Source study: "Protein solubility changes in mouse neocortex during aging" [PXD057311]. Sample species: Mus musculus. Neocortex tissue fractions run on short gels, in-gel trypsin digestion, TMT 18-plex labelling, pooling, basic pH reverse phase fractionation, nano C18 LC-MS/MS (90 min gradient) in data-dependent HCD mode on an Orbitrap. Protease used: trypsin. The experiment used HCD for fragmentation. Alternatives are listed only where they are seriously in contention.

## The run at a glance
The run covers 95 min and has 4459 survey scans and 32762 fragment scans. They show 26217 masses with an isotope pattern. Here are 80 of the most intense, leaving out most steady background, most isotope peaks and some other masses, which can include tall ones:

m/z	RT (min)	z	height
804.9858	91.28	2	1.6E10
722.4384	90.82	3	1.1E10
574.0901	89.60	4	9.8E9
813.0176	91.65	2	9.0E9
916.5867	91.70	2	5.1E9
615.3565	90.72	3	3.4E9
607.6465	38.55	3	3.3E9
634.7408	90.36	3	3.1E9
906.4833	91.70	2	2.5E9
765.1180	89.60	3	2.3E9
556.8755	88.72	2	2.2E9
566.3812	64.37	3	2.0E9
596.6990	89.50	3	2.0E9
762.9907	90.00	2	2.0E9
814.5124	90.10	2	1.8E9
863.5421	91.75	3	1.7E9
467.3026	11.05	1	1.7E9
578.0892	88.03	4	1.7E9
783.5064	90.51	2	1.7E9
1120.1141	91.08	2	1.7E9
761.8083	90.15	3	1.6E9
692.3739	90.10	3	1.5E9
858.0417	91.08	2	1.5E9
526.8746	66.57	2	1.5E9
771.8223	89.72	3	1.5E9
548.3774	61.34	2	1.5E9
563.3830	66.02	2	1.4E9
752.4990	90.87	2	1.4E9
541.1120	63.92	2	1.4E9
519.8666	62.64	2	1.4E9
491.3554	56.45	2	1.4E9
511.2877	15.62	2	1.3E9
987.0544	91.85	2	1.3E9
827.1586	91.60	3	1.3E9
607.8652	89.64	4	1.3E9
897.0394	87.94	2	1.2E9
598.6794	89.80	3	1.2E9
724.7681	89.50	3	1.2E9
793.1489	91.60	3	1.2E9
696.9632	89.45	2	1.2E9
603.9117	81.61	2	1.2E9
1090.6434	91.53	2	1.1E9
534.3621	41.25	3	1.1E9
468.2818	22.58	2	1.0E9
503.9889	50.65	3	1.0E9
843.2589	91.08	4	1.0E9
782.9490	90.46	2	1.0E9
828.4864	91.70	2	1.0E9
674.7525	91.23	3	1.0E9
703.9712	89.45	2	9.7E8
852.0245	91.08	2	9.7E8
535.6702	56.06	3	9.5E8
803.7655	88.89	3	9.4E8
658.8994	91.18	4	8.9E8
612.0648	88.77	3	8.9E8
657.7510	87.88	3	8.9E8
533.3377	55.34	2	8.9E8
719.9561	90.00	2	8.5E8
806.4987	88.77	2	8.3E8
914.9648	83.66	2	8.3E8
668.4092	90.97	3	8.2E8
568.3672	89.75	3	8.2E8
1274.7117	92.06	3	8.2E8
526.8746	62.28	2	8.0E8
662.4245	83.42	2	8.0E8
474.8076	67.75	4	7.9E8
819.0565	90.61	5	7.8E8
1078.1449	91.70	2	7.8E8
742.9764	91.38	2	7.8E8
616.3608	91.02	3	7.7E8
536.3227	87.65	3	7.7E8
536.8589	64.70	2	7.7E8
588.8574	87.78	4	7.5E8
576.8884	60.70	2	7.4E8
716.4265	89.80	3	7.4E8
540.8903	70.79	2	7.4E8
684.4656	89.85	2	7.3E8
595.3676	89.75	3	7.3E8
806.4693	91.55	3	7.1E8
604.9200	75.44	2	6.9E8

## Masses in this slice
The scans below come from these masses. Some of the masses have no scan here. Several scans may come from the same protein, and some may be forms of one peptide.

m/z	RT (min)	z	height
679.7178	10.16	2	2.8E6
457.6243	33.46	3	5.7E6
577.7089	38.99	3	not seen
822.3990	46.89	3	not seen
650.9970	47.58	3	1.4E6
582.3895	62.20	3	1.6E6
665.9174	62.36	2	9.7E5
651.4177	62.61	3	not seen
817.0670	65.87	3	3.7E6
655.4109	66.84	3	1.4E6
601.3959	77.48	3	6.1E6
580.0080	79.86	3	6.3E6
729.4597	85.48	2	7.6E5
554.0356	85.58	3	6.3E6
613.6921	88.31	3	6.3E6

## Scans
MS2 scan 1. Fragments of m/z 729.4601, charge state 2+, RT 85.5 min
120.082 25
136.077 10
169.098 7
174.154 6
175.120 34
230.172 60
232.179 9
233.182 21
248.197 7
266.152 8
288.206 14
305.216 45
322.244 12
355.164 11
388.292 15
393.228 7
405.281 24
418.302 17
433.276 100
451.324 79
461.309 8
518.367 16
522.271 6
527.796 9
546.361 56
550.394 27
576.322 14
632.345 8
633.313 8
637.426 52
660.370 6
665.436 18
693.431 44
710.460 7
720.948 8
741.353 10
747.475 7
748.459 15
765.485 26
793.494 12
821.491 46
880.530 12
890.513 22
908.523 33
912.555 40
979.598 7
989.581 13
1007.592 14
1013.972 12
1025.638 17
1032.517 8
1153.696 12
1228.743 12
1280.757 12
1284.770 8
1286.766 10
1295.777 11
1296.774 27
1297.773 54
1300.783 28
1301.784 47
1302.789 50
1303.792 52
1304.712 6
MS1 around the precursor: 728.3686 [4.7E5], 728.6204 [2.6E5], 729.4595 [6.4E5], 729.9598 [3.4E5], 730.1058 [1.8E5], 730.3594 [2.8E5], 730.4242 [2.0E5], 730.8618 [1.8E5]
Match: [+304.2071]-QLFQSVK[+304.2071] [very high, 99%]
Labelled peaks:
- 120.082: immonium F
- 305.216: cleaved tag
- 405.281: a1
- 433.276: b1
- 451.324: y1
- 518.367: a2
- 546.361: b2
- 550.394: y2
- 637.426: y3
- 665.436: a3
- 693.431: b3
- 720.948: precursor-NH3²⁺
- 747.475: y4-H2O
- 748.459: y4-NH3
- 765.485: y4
- 793.494: a4
- 821.491: b4
- 880.530: a5
- 890.513: b5-H2O
- 908.523: b5
- 912.555: y5
- 979.598: a6
- 989.581: b6-H2O
- 1007.592: b6
- 1025.638: y6

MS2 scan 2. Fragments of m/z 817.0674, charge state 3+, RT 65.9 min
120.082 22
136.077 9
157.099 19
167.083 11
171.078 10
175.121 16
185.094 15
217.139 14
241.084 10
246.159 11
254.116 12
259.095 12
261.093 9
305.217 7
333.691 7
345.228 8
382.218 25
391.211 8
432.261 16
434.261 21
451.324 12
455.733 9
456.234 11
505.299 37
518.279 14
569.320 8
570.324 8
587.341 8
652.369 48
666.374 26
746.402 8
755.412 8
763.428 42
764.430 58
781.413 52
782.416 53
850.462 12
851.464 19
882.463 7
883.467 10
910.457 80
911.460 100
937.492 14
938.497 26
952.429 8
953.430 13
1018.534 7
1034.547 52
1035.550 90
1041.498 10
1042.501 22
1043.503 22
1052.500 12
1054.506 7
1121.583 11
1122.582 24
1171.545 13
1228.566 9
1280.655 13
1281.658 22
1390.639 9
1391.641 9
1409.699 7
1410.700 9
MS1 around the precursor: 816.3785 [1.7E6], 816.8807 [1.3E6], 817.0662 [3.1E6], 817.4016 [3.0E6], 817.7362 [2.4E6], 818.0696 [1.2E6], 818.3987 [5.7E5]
Match: [+304.2071]-EAFEEMEGTSPSSPPHSVAR [very high, 99%]
Labelled peaks:
- 120.082: immonium F
- 157.099: int(SP-CO)
- 167.083: int(SP-H2O)
- 175.121: y1
- 185.094: int(SP)
- 241.084: int(EE-H2O)
- 246.159: y2
- 259.095: int(EE)
- 261.093: int(EM)
- 305.217: cleaved tag
- 333.691: y6²⁺
- 345.228: y3
- 382.218: y7²⁺
- 432.261: y4
- 434.261: b1
- 505.299: b2
- 518.279: int(PPHSV)
- 569.320: y5
- 652.369: b3
- 666.374: y6
- 746.402: y7-NH3
- 763.428: y7
- 781.413: b4
- 782.416: b4 13C
- 850.462: y8
- 882.463: a5
- 910.457: b5
- 937.492: y9
- 1034.547: y10
- 1041.498: b6
- 1121.583: y11

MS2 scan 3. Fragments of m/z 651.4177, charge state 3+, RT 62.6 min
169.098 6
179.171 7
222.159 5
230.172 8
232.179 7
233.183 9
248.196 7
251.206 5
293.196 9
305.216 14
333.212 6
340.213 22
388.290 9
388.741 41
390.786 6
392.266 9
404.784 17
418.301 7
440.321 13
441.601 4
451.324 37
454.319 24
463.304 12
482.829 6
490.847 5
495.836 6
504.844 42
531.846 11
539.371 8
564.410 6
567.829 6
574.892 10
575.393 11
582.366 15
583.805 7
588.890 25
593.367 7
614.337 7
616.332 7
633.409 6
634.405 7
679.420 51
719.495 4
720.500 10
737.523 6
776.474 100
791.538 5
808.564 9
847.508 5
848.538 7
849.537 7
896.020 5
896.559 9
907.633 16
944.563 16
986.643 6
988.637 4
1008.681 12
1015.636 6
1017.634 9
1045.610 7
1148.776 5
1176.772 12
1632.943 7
Match: [+304.2071]-K[+304.2071]AVTPAPPMK[+304.2071] [very high, 99%]
Labelled peaks:
- 169.098: int(PA)
- 305.216: cleaved tag
- 340.213: y3²⁺
- 388.741: y4²⁺
- 404.784: b2²⁺
- 451.324: y1
- 454.319: b3²⁺
- 495.836: b4-H2O²⁺
- 504.844: b4²⁺
- 582.366: y2
- 588.890: b6²⁺
- 679.420: y3
- 737.523: b1
- 776.474: y4
- 791.538: b2-NH3
- 808.564: b2
- 847.508: y5
- 907.633: b3
- 944.563: y6
- 1008.681: b4
- 1045.610: y7
- 1148.776: a6
- 1176.772: b6

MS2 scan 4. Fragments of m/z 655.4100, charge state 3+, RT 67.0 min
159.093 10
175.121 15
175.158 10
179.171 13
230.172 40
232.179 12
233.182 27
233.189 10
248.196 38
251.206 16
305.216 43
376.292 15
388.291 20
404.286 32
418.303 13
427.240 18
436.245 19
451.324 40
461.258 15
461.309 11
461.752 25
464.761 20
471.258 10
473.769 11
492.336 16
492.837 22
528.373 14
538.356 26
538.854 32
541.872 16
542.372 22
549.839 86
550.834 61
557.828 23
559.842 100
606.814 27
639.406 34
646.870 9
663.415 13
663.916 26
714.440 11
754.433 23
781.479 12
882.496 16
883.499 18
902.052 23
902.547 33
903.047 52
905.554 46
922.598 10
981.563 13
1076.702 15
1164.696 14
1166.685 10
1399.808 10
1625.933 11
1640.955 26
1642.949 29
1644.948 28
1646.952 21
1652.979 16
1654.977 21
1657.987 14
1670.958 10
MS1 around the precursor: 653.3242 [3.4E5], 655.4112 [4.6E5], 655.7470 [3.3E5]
Match: [+304.2071]-VK[+304.2071]FVQDTSK[+304.2071] [very high, 99%]
Labelled peaks:
- 305.216: cleaved tag
- 376.292: a1
- 404.286: b1
- 451.324: y1
- 492.336: b3²⁺
- 538.356: y2
- 541.872: b4²⁺
- 542.372: b4²⁺ 13C
- 639.406: y3
- 663.415: b6²⁺
- 754.433: y4
- 882.496: y5
- 883.499: y5 13C
- 981.563: y6

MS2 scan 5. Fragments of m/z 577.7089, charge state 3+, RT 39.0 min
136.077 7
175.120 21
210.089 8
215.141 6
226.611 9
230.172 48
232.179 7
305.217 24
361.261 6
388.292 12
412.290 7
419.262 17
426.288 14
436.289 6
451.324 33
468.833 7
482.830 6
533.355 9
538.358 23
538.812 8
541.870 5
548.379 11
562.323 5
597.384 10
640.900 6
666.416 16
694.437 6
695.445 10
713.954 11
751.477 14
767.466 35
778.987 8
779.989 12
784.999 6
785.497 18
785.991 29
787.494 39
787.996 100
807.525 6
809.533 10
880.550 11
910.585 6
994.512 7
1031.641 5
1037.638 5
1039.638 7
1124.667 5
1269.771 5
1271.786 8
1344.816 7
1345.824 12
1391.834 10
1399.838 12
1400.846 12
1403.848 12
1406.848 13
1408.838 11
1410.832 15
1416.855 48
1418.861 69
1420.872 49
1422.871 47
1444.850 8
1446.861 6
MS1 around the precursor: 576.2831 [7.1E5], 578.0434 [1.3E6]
Match: [+304.2071]-NK[+304.2071]LTQSK[+304.2071] [very high, 99%]
Labelled peaks:
- 305.217: cleaved tag
- 419.262: b1
- 426.288: b2²⁺
- 451.324: y1
- 482.830: b3²⁺
- 533.355: b4²⁺
- 538.358: y2
- 597.384: b5²⁺
- 640.900: b6²⁺
- 666.416: y3
- 767.466: y4
- 880.550: y5

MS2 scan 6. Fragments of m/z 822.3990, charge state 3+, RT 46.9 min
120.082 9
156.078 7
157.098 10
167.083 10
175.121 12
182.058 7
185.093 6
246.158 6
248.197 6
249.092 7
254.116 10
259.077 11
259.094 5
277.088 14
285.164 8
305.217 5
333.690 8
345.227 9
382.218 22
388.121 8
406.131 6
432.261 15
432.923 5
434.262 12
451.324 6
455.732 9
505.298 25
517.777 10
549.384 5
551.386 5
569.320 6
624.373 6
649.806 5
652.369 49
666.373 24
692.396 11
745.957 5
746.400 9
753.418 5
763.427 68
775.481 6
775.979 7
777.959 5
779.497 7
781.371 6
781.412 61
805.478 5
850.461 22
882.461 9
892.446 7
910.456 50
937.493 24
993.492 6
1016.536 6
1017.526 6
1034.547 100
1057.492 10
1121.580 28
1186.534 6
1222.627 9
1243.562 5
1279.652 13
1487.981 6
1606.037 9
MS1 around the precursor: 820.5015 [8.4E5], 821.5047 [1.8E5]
Against scan 2, the neutral mass is about 15.99 Da heavier. Shared peaks include that scan's y6, y6²⁺, y7, y7²⁺, y8, y9, y10 and y11. Shifted by that mass: that scan's b6 to 1057.492.
Match: [+304.2071]-EAFEEM[+15.9949]EGTSPSSPPHSVAR [very high, 99%]
Labelled peaks:
- 120.082: immonium F
- 157.098: int(SP-CO)
- 167.083: int(SP-H2O)
- 175.121: y1
- 185.093: int(SP)
- 246.158: y2
- 249.092: int(EM[+15.9949]-CO)
- 259.077: int(EM[+15.9949]-H2O)
- 259.094: int(EE)
- 277.088: int(EM[+15.9949])
- 285.164: y5²⁺
- 305.217: cleaved tag
- 333.690: y6²⁺
- 345.227: y3
- 382.218: y7²⁺
- 388.121: int(EEM[+15.9949]-H2O)
- 406.131: int(EEM[+15.9949])
- 432.261: y4
- 434.262: b1
- 505.298: b2
- 517.777: y10²⁺
- 569.320: y5
- 624.373: a3
- 652.369: b3
- 666.373: y6
- 746.400: y7-NH3
- 753.418: a4
- 763.427: y7
- 781.412: b4
- 850.461: y8
- 882.461: a5
- 892.446: b5-H2O
- 910.456: b5
- 937.493: y9
- 993.492: b6-CH4SO
- 1016.536: y10-H2O
- 1017.526: y10-NH3
- 1034.547: y10
- 1057.492: b6
- 1121.580: y11
- 1186.534: b7
- 1222.627: y12
- 1243.562: b8
- 1279.652: y13

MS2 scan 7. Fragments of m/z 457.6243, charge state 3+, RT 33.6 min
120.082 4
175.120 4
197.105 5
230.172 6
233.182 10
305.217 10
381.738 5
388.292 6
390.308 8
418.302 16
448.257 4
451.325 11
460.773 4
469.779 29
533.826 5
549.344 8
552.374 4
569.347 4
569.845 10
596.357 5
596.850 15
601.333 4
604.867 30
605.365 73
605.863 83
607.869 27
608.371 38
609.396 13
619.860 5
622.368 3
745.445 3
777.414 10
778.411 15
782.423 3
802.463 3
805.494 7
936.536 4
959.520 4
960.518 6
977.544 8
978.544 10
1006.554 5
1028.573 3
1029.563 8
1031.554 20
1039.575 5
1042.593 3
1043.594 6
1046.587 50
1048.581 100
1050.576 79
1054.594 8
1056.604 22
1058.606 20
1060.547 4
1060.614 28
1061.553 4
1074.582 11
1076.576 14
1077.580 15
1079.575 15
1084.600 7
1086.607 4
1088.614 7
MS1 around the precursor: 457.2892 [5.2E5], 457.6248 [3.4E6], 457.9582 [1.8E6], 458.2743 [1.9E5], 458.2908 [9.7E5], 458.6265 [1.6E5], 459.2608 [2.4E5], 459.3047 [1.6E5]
Match: [+304.2071]-LMGRGTK[+304.2071] [high, 90%]
Labelled peaks:
- 305.217: cleaved tag
- 381.738: b4²⁺
- 390.308: a1
- 418.302: b1
- 451.325: y1
- 460.773: b6²⁺
- 549.344: b2
- 552.374: y2
- 609.396: y3
- 745.445: b4-NH3
- 802.463: b5-NH3
- 805.494: y5-NH3
- 936.536: y6-NH3

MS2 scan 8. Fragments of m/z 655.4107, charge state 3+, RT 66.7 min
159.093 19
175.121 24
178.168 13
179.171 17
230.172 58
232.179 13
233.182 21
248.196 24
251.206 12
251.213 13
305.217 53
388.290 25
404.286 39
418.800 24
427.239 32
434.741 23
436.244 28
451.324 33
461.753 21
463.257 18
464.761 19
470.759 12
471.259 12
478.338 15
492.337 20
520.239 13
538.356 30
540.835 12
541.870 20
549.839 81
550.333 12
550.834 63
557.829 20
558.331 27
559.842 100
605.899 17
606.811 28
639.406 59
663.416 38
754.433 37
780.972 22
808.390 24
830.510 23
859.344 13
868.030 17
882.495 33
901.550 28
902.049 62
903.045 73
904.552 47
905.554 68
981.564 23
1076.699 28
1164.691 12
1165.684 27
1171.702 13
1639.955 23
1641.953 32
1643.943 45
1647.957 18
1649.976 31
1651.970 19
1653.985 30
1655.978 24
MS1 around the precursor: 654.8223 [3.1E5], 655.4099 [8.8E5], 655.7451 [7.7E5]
The same precursor as scan 4 and at about the same time. Shared peaks include scan 4's b4²⁺, b6²⁺, y1, y2, y3, y4, y5 and y6.
Match: [+304.2071]-VK[+304.2071]FVQDTSK[+304.2071] [very high, 99%]
Labelled peaks:
- 305.217: cleaved tag
- 404.286: b1
- 418.800: b2²⁺
- 451.324: y1
- 492.337: b3²⁺
- 538.356: y2
- 541.870: b4²⁺
- 605.899: b5²⁺
- 639.406: y3
- 663.416: b6²⁺
- 754.433: y4
- 780.972: y8²⁺
- 882.495: y5
- 981.564: y6

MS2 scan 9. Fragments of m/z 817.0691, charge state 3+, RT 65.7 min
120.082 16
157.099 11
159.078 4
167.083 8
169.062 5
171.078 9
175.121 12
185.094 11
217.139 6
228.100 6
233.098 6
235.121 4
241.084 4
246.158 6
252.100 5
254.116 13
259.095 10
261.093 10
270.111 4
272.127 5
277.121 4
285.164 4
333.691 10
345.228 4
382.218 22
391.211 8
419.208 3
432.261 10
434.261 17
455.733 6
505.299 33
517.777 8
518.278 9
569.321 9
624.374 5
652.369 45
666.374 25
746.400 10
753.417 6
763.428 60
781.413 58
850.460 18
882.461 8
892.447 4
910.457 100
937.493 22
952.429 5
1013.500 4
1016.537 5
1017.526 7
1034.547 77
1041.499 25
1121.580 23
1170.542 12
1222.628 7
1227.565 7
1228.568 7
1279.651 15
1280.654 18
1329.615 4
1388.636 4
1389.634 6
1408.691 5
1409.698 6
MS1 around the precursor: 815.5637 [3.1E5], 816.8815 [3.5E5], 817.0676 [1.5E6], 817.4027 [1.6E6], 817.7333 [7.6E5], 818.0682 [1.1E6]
The same precursor as scan 2 and at about the same time. The peaks in common include scan 2's y6, y6²⁺, y7, y7²⁺, y8, y9, y10 and y11.
Match: [+304.2071]-EAFEEMEGTSPSSPPHSVAR [very high, 99%]
Labelled peaks:
- 120.082: immonium F
- 157.099: int(SP-CO)
- 159.078: int(GT)
- 167.083: int(SP-H2O)
- 175.121: y1
- 185.094: int(SP)
- 233.098: int(EM-CO)
- 235.121: int(PH)
- 241.084: int(EE-H2O)
- 246.158: y2
- 254.116: int(SPS-H2O)
- 259.095: int(EE)
- 261.093: int(EM)
- 272.127: int(SPS)
- 277.121: int(FE)
- 285.164: y5²⁺
- 333.691: y6²⁺
- 345.228: y3
- 382.218: y7²⁺
- 419.208: int(SPPH)
- 432.261: y4
- 434.261: b1
- 505.299: b2
- 517.777: y10²⁺
- 518.278: int(PPHSV)
- 569.321: y5
- 624.374: a3
- 652.369: b3
- 666.374: y6
- 746.400: y7-NH3
- 753.417: a4
- 763.428: y7
- 781.413: b4
- 850.460: y8
- 882.461: a5
- 892.447: b5-H2O
- 910.457: b5
- 937.493: y9
- 1013.500: a6
- 1016.537: y10-H2O
- 1017.526: y10-NH3
- 1034.547: y10
- 1041.499: b6
- 1121.580: y11
- 1170.542: b7
- 1222.628: y12
- 1227.565: b8
- 1228.568: b8 13C
- 1279.651: y13
- 1280.654: y13 13C
- 1408.691: y14
- 1409.698: y14 13C

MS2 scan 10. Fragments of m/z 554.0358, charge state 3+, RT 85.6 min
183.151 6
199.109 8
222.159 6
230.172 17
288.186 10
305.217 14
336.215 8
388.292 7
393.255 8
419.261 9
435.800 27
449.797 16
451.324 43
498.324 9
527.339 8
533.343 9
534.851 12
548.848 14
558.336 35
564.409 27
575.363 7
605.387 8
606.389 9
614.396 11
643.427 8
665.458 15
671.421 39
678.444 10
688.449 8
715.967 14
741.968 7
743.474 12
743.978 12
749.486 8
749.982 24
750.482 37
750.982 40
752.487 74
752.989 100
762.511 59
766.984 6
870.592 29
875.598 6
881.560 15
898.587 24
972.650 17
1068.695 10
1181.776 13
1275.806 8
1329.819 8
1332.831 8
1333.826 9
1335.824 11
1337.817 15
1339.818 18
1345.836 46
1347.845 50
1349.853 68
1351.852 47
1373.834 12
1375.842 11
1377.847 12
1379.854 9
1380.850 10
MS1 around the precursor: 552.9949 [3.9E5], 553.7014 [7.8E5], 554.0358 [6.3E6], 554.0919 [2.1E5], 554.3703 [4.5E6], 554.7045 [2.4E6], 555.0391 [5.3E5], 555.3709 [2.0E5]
Match: [+304.2071]-NRLPLPTIK[+304.2071] [very high, 99%]
Labelled peaks:
- 288.186: b2²⁺
- 305.217: cleaved tag
- 336.215: b3-NH3²⁺
- 393.255: b4²⁺
- 419.261: b1
- 449.797: b5²⁺
- 451.324: y1
- 498.324: b6²⁺
- 548.848: b7²⁺
- 558.336: b2-NH3
- 564.409: y2
- 575.363: b2
- 605.387: b8²⁺
- 665.458: y3
- 671.421: b3-NH3
- 688.449: b3
- 762.511: y4
- 870.592: a5
- 875.598: y5
- 881.560: b5-NH3
- 898.587: b5
- 972.650: y6

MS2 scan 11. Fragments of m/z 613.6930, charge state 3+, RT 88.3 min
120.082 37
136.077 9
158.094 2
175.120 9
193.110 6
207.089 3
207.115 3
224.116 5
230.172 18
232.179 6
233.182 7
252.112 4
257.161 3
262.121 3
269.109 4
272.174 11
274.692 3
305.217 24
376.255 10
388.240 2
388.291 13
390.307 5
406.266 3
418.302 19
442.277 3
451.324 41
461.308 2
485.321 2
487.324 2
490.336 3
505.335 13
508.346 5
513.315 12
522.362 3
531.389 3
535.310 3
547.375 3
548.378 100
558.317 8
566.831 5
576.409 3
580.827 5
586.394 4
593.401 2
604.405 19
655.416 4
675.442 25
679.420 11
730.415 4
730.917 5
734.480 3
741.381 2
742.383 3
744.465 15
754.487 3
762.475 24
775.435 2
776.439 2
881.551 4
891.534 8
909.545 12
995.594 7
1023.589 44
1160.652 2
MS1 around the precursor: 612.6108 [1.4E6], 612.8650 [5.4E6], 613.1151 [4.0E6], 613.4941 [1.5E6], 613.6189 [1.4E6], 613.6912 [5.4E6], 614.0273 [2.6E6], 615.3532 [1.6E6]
Match: [+304.2071]-LSVASFNHMPK[+304.2071] [very high, 99%]
Labelled peaks:
- 120.082: immonium F
- 224.116: int(NH-CO)
- 252.112: int(NH)
- 262.121: int(FN)
- 269.109: int(HM)
- 274.692: y2²⁺
- 305.217: cleaved tag
- 390.307: a1
- 418.302: b1
- 451.324: y1
- 487.324: b2-H2O
- 505.335: b2
- 548.378: y2
- 576.409: a3
- 580.827: b8²⁺
- 586.394: b3-H2O
- 604.405: b3
- 675.442: b4
- 679.420: y3
- 734.480: a5
- 744.465: b5-H2O
- 762.475: b5
- 881.551: a6
- 891.534: b6-H2O
- 909.545: b6
- 995.594: a7
- 1023.589: b7
- 1160.652: b8

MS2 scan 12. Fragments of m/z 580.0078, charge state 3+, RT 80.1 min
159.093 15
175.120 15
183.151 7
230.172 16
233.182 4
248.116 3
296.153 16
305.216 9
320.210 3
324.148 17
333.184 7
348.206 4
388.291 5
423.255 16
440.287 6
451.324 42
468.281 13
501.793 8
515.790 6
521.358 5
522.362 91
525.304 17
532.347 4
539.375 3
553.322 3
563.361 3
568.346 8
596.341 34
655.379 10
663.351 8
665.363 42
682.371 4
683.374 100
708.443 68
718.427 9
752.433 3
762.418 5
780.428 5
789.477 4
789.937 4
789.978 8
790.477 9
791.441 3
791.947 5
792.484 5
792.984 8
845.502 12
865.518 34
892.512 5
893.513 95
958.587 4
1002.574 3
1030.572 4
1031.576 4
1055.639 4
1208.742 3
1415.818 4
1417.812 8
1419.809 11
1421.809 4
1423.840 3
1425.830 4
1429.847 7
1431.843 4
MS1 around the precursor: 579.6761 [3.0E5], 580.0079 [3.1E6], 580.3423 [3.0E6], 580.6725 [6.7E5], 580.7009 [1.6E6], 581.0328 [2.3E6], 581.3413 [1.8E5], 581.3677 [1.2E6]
Match: [+304.2071]-YGASPLHWAK[+304.2071] [very high, 99%]
Labelled peaks:
- 159.093: immonium W
- 296.153: int(HW-CO)
- 305.216: cleaved tag
- 324.148: int(HW)
- 348.206: int(PLH)
- 423.255: y4²⁺
- 440.287: a1
- 451.324: y1
- 468.281: b1
- 515.790: b7²⁺
- 522.362: y2
- 525.304: b2
- 568.346: a3
- 596.341: b3
- 655.379: a4
- 665.363: b4-H2O
- 683.374: b4
- 708.443: y3
- 752.433: a5
- 762.418: b5-H2O
- 780.428: b5
- 845.502: y4
- 865.518: a6
- 893.513: b6
- 958.587: y5
- 1002.574: a7
- 1030.572: b7
- 1031.576: b7 13C
- 1055.639: y6

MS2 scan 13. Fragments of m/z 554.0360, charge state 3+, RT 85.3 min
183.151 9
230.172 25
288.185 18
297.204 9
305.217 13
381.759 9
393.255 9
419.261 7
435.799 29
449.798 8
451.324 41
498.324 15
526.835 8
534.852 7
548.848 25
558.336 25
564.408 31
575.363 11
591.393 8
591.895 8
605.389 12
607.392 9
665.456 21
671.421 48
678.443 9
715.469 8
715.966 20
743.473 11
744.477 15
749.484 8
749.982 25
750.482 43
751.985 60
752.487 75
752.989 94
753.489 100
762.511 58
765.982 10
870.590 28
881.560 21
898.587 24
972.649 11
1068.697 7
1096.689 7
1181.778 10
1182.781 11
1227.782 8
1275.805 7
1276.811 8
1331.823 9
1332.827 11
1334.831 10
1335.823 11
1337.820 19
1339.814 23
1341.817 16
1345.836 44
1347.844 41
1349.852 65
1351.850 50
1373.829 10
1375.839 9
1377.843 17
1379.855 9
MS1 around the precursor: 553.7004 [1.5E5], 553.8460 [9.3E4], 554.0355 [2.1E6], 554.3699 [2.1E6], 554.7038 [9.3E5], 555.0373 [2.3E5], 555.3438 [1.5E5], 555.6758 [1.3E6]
Same precursor as scan 10 and at about the same time. The peaks in common include scan 10's b6²⁺, b7²⁺, b8²⁺, y1, y2, y3, y4 and y6.
Match: [+304.2071]-NRLPLPTIK[+304.2071] [very high, 99%]
Labelled peaks:
- 288.185: b2²⁺
- 305.217: cleaved tag
- 381.759: y4²⁺
- 393.255: b4²⁺
- 419.261: b1
- 449.798: b5²⁺
- 451.324: y1
- 498.324: b6²⁺
- 534.852: y7-NH3²⁺
- 548.848: b7²⁺
- 558.336: b2-NH3
- 564.408: y2
- 575.363: b2
- 605.389: b8²⁺
- 665.456: y3
- 671.421: b3-NH3
- 762.511: y4
- 870.590: a5
- 881.560: b5-NH3
- 898.587: b5
- 972.649: y6
- 1068.697: a7
- 1096.689: b7

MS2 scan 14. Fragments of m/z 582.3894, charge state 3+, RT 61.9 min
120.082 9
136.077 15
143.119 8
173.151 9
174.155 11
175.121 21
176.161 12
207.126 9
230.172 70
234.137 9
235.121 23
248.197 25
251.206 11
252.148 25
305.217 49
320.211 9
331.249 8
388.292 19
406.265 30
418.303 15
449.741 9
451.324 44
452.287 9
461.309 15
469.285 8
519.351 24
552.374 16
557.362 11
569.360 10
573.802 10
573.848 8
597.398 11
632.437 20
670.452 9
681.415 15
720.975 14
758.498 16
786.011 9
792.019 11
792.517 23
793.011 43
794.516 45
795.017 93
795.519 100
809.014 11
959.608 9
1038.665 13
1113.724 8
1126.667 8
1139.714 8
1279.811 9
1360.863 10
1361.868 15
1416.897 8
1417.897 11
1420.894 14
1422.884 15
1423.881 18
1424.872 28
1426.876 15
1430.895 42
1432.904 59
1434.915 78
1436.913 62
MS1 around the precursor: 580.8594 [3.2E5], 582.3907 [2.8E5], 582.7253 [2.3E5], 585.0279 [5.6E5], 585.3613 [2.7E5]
Match: [+304.2071]-TLLK[+304.2071]ETK[+304.2071] [high, 90%]
Labelled peaks:
- 305.217: cleaved tag
- 406.265: b1
- 451.324: y1
- 519.351: b2
- 552.374: y2
- 557.362: y4²⁺
- 597.398: b5²⁺
- 632.437: b3
- 670.452: y6²⁺
- 681.415: y3
- 1113.724: y4

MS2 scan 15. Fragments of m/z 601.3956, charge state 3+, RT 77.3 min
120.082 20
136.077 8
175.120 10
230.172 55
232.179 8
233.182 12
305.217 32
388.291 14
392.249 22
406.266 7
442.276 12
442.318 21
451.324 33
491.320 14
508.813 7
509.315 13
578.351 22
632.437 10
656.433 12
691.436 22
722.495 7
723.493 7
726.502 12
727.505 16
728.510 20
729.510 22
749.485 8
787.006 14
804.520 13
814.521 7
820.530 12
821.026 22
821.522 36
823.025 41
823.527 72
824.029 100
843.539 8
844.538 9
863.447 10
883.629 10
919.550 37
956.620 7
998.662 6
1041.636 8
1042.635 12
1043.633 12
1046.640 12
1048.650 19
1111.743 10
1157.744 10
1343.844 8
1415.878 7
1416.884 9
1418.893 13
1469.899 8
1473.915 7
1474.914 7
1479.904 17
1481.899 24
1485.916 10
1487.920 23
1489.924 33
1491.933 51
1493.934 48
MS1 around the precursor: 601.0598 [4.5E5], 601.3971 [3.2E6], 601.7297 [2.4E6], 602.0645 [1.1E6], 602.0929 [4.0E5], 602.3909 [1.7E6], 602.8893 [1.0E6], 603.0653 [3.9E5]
Match: [+304.2071]-SVSLLDK[+304.2071]K[+304.2071] [very high, 99%]
Labelled peaks:
- 305.217: cleaved tag
- 392.249: b1
- 442.318: y2²⁺
- 451.324: y1
- 491.320: b2
- 578.351: b3
- 656.433: y6²⁺
- 691.436: b4
- 804.520: b5
- 883.629: y2
- 919.550: b6
- 998.662: y3
- 1111.743: y4

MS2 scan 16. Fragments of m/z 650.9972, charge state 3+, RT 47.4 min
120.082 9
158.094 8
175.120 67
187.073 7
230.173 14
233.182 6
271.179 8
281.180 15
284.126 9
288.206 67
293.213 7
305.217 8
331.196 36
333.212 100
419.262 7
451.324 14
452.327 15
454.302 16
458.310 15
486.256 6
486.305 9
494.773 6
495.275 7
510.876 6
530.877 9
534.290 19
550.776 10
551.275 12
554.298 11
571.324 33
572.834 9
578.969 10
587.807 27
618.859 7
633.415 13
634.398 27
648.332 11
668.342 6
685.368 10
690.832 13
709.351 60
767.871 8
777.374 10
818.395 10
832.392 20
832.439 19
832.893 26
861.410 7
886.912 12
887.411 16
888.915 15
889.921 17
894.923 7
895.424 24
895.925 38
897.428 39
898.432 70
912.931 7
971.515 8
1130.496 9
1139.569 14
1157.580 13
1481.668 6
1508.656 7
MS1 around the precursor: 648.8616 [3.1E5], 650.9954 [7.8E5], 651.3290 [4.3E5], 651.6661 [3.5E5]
Match: [+304.2071]-GGDGGEGERFNPGELR [very high, 99%]
Labelled peaks:
- 120.082: immonium F
- 158.094: y1-NH3
- 175.120: y1
- 187.073: int(GE)
- 271.179: y2-NH3
- 284.126: int(PGE)
- 288.206: y2
- 305.217: cleaved tag
- 419.262: b2
- 486.256: y8-NH3²⁺
- 494.773: y8²⁺
- 495.275: y8²⁺ 13C
- 534.290: b3
- 551.275: b9-H2O²⁺
- 554.298: y5-NH3
- 571.324: y5
- 587.807: y10²⁺
- 648.332: b5
- 668.342: y6-NH3
- 685.368: y6
- 690.832: b11²⁺
- 709.351: y13²⁺
- 767.871: b13²⁺
- 777.374: b6
- 832.392: b14²⁺
- 832.439: y7
- 832.893: b14²⁺ 13C
- 971.515: y8-NH3
- 1157.580: y10-NH3

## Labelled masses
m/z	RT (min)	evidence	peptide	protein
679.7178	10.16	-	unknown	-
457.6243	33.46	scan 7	[+304.2071]-LMGRGTK[+304.2071]	Plp1
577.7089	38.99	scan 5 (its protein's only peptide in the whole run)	[+304.2071]-NK[+304.2071]LTQSK[+304.2071]	C3 (rests on one peptide)
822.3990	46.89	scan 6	[+304.2071]-EAFEEM[+15.9949]EGTSPSSPPHSVAR	Tns1
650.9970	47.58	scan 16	[+304.2071]-GGDGGEGERFNPGELR	Tcerg1
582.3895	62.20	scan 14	[+304.2071]-TLLK[+304.2071]ETK[+304.2071]	Tcerg1
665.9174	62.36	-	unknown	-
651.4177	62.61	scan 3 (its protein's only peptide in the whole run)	[+304.2071]-K[+304.2071]AVTPAPPMK[+304.2071]	Ndufa7 (rests on one peptide)
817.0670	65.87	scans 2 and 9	[+304.2071]-EAFEEMEGTSPSSPPHSVAR	Tns1
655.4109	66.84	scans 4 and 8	[+304.2071]-VK[+304.2071]FVQDTSK[+304.2071]	Tns1 (or a close relative)
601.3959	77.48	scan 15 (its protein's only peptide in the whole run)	[+304.2071]-SVSLLDK[+304.2071]K[+304.2071]	Lnpep (rests on one peptide)
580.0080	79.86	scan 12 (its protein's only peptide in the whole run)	[+304.2071]-YGASPLHWAK[+304.2071]	Pla2g6 (rests on one peptide)
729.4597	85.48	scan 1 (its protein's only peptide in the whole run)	[+304.2071]-QLFQSVK[+304.2071]	Tbc1d32 (rests on one peptide)
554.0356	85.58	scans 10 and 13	[+304.2071]-NRLPLPTIK[+304.2071]	Agtpbp1
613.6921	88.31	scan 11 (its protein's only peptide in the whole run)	[+304.2071]-LSVASFNHMPK[+304.2071]	Slit2 (rests on one peptide)

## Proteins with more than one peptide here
- Scans 2, 4, 6, 8 and 9: 2 peptides of Tensin-1 (Tns1, E9Q0S6). These scans cover residues 1106-1125 and 1606-1614 of its 1888 residues. 1 of the peptides could also come from a close relative.
- Scans 14 and 16: 2 peptides of Transcription elongation regulator 1 (Tcerg1, Q8CGF7). These scans cover residues 5-20 and 1023-1029 of its 1100 residues.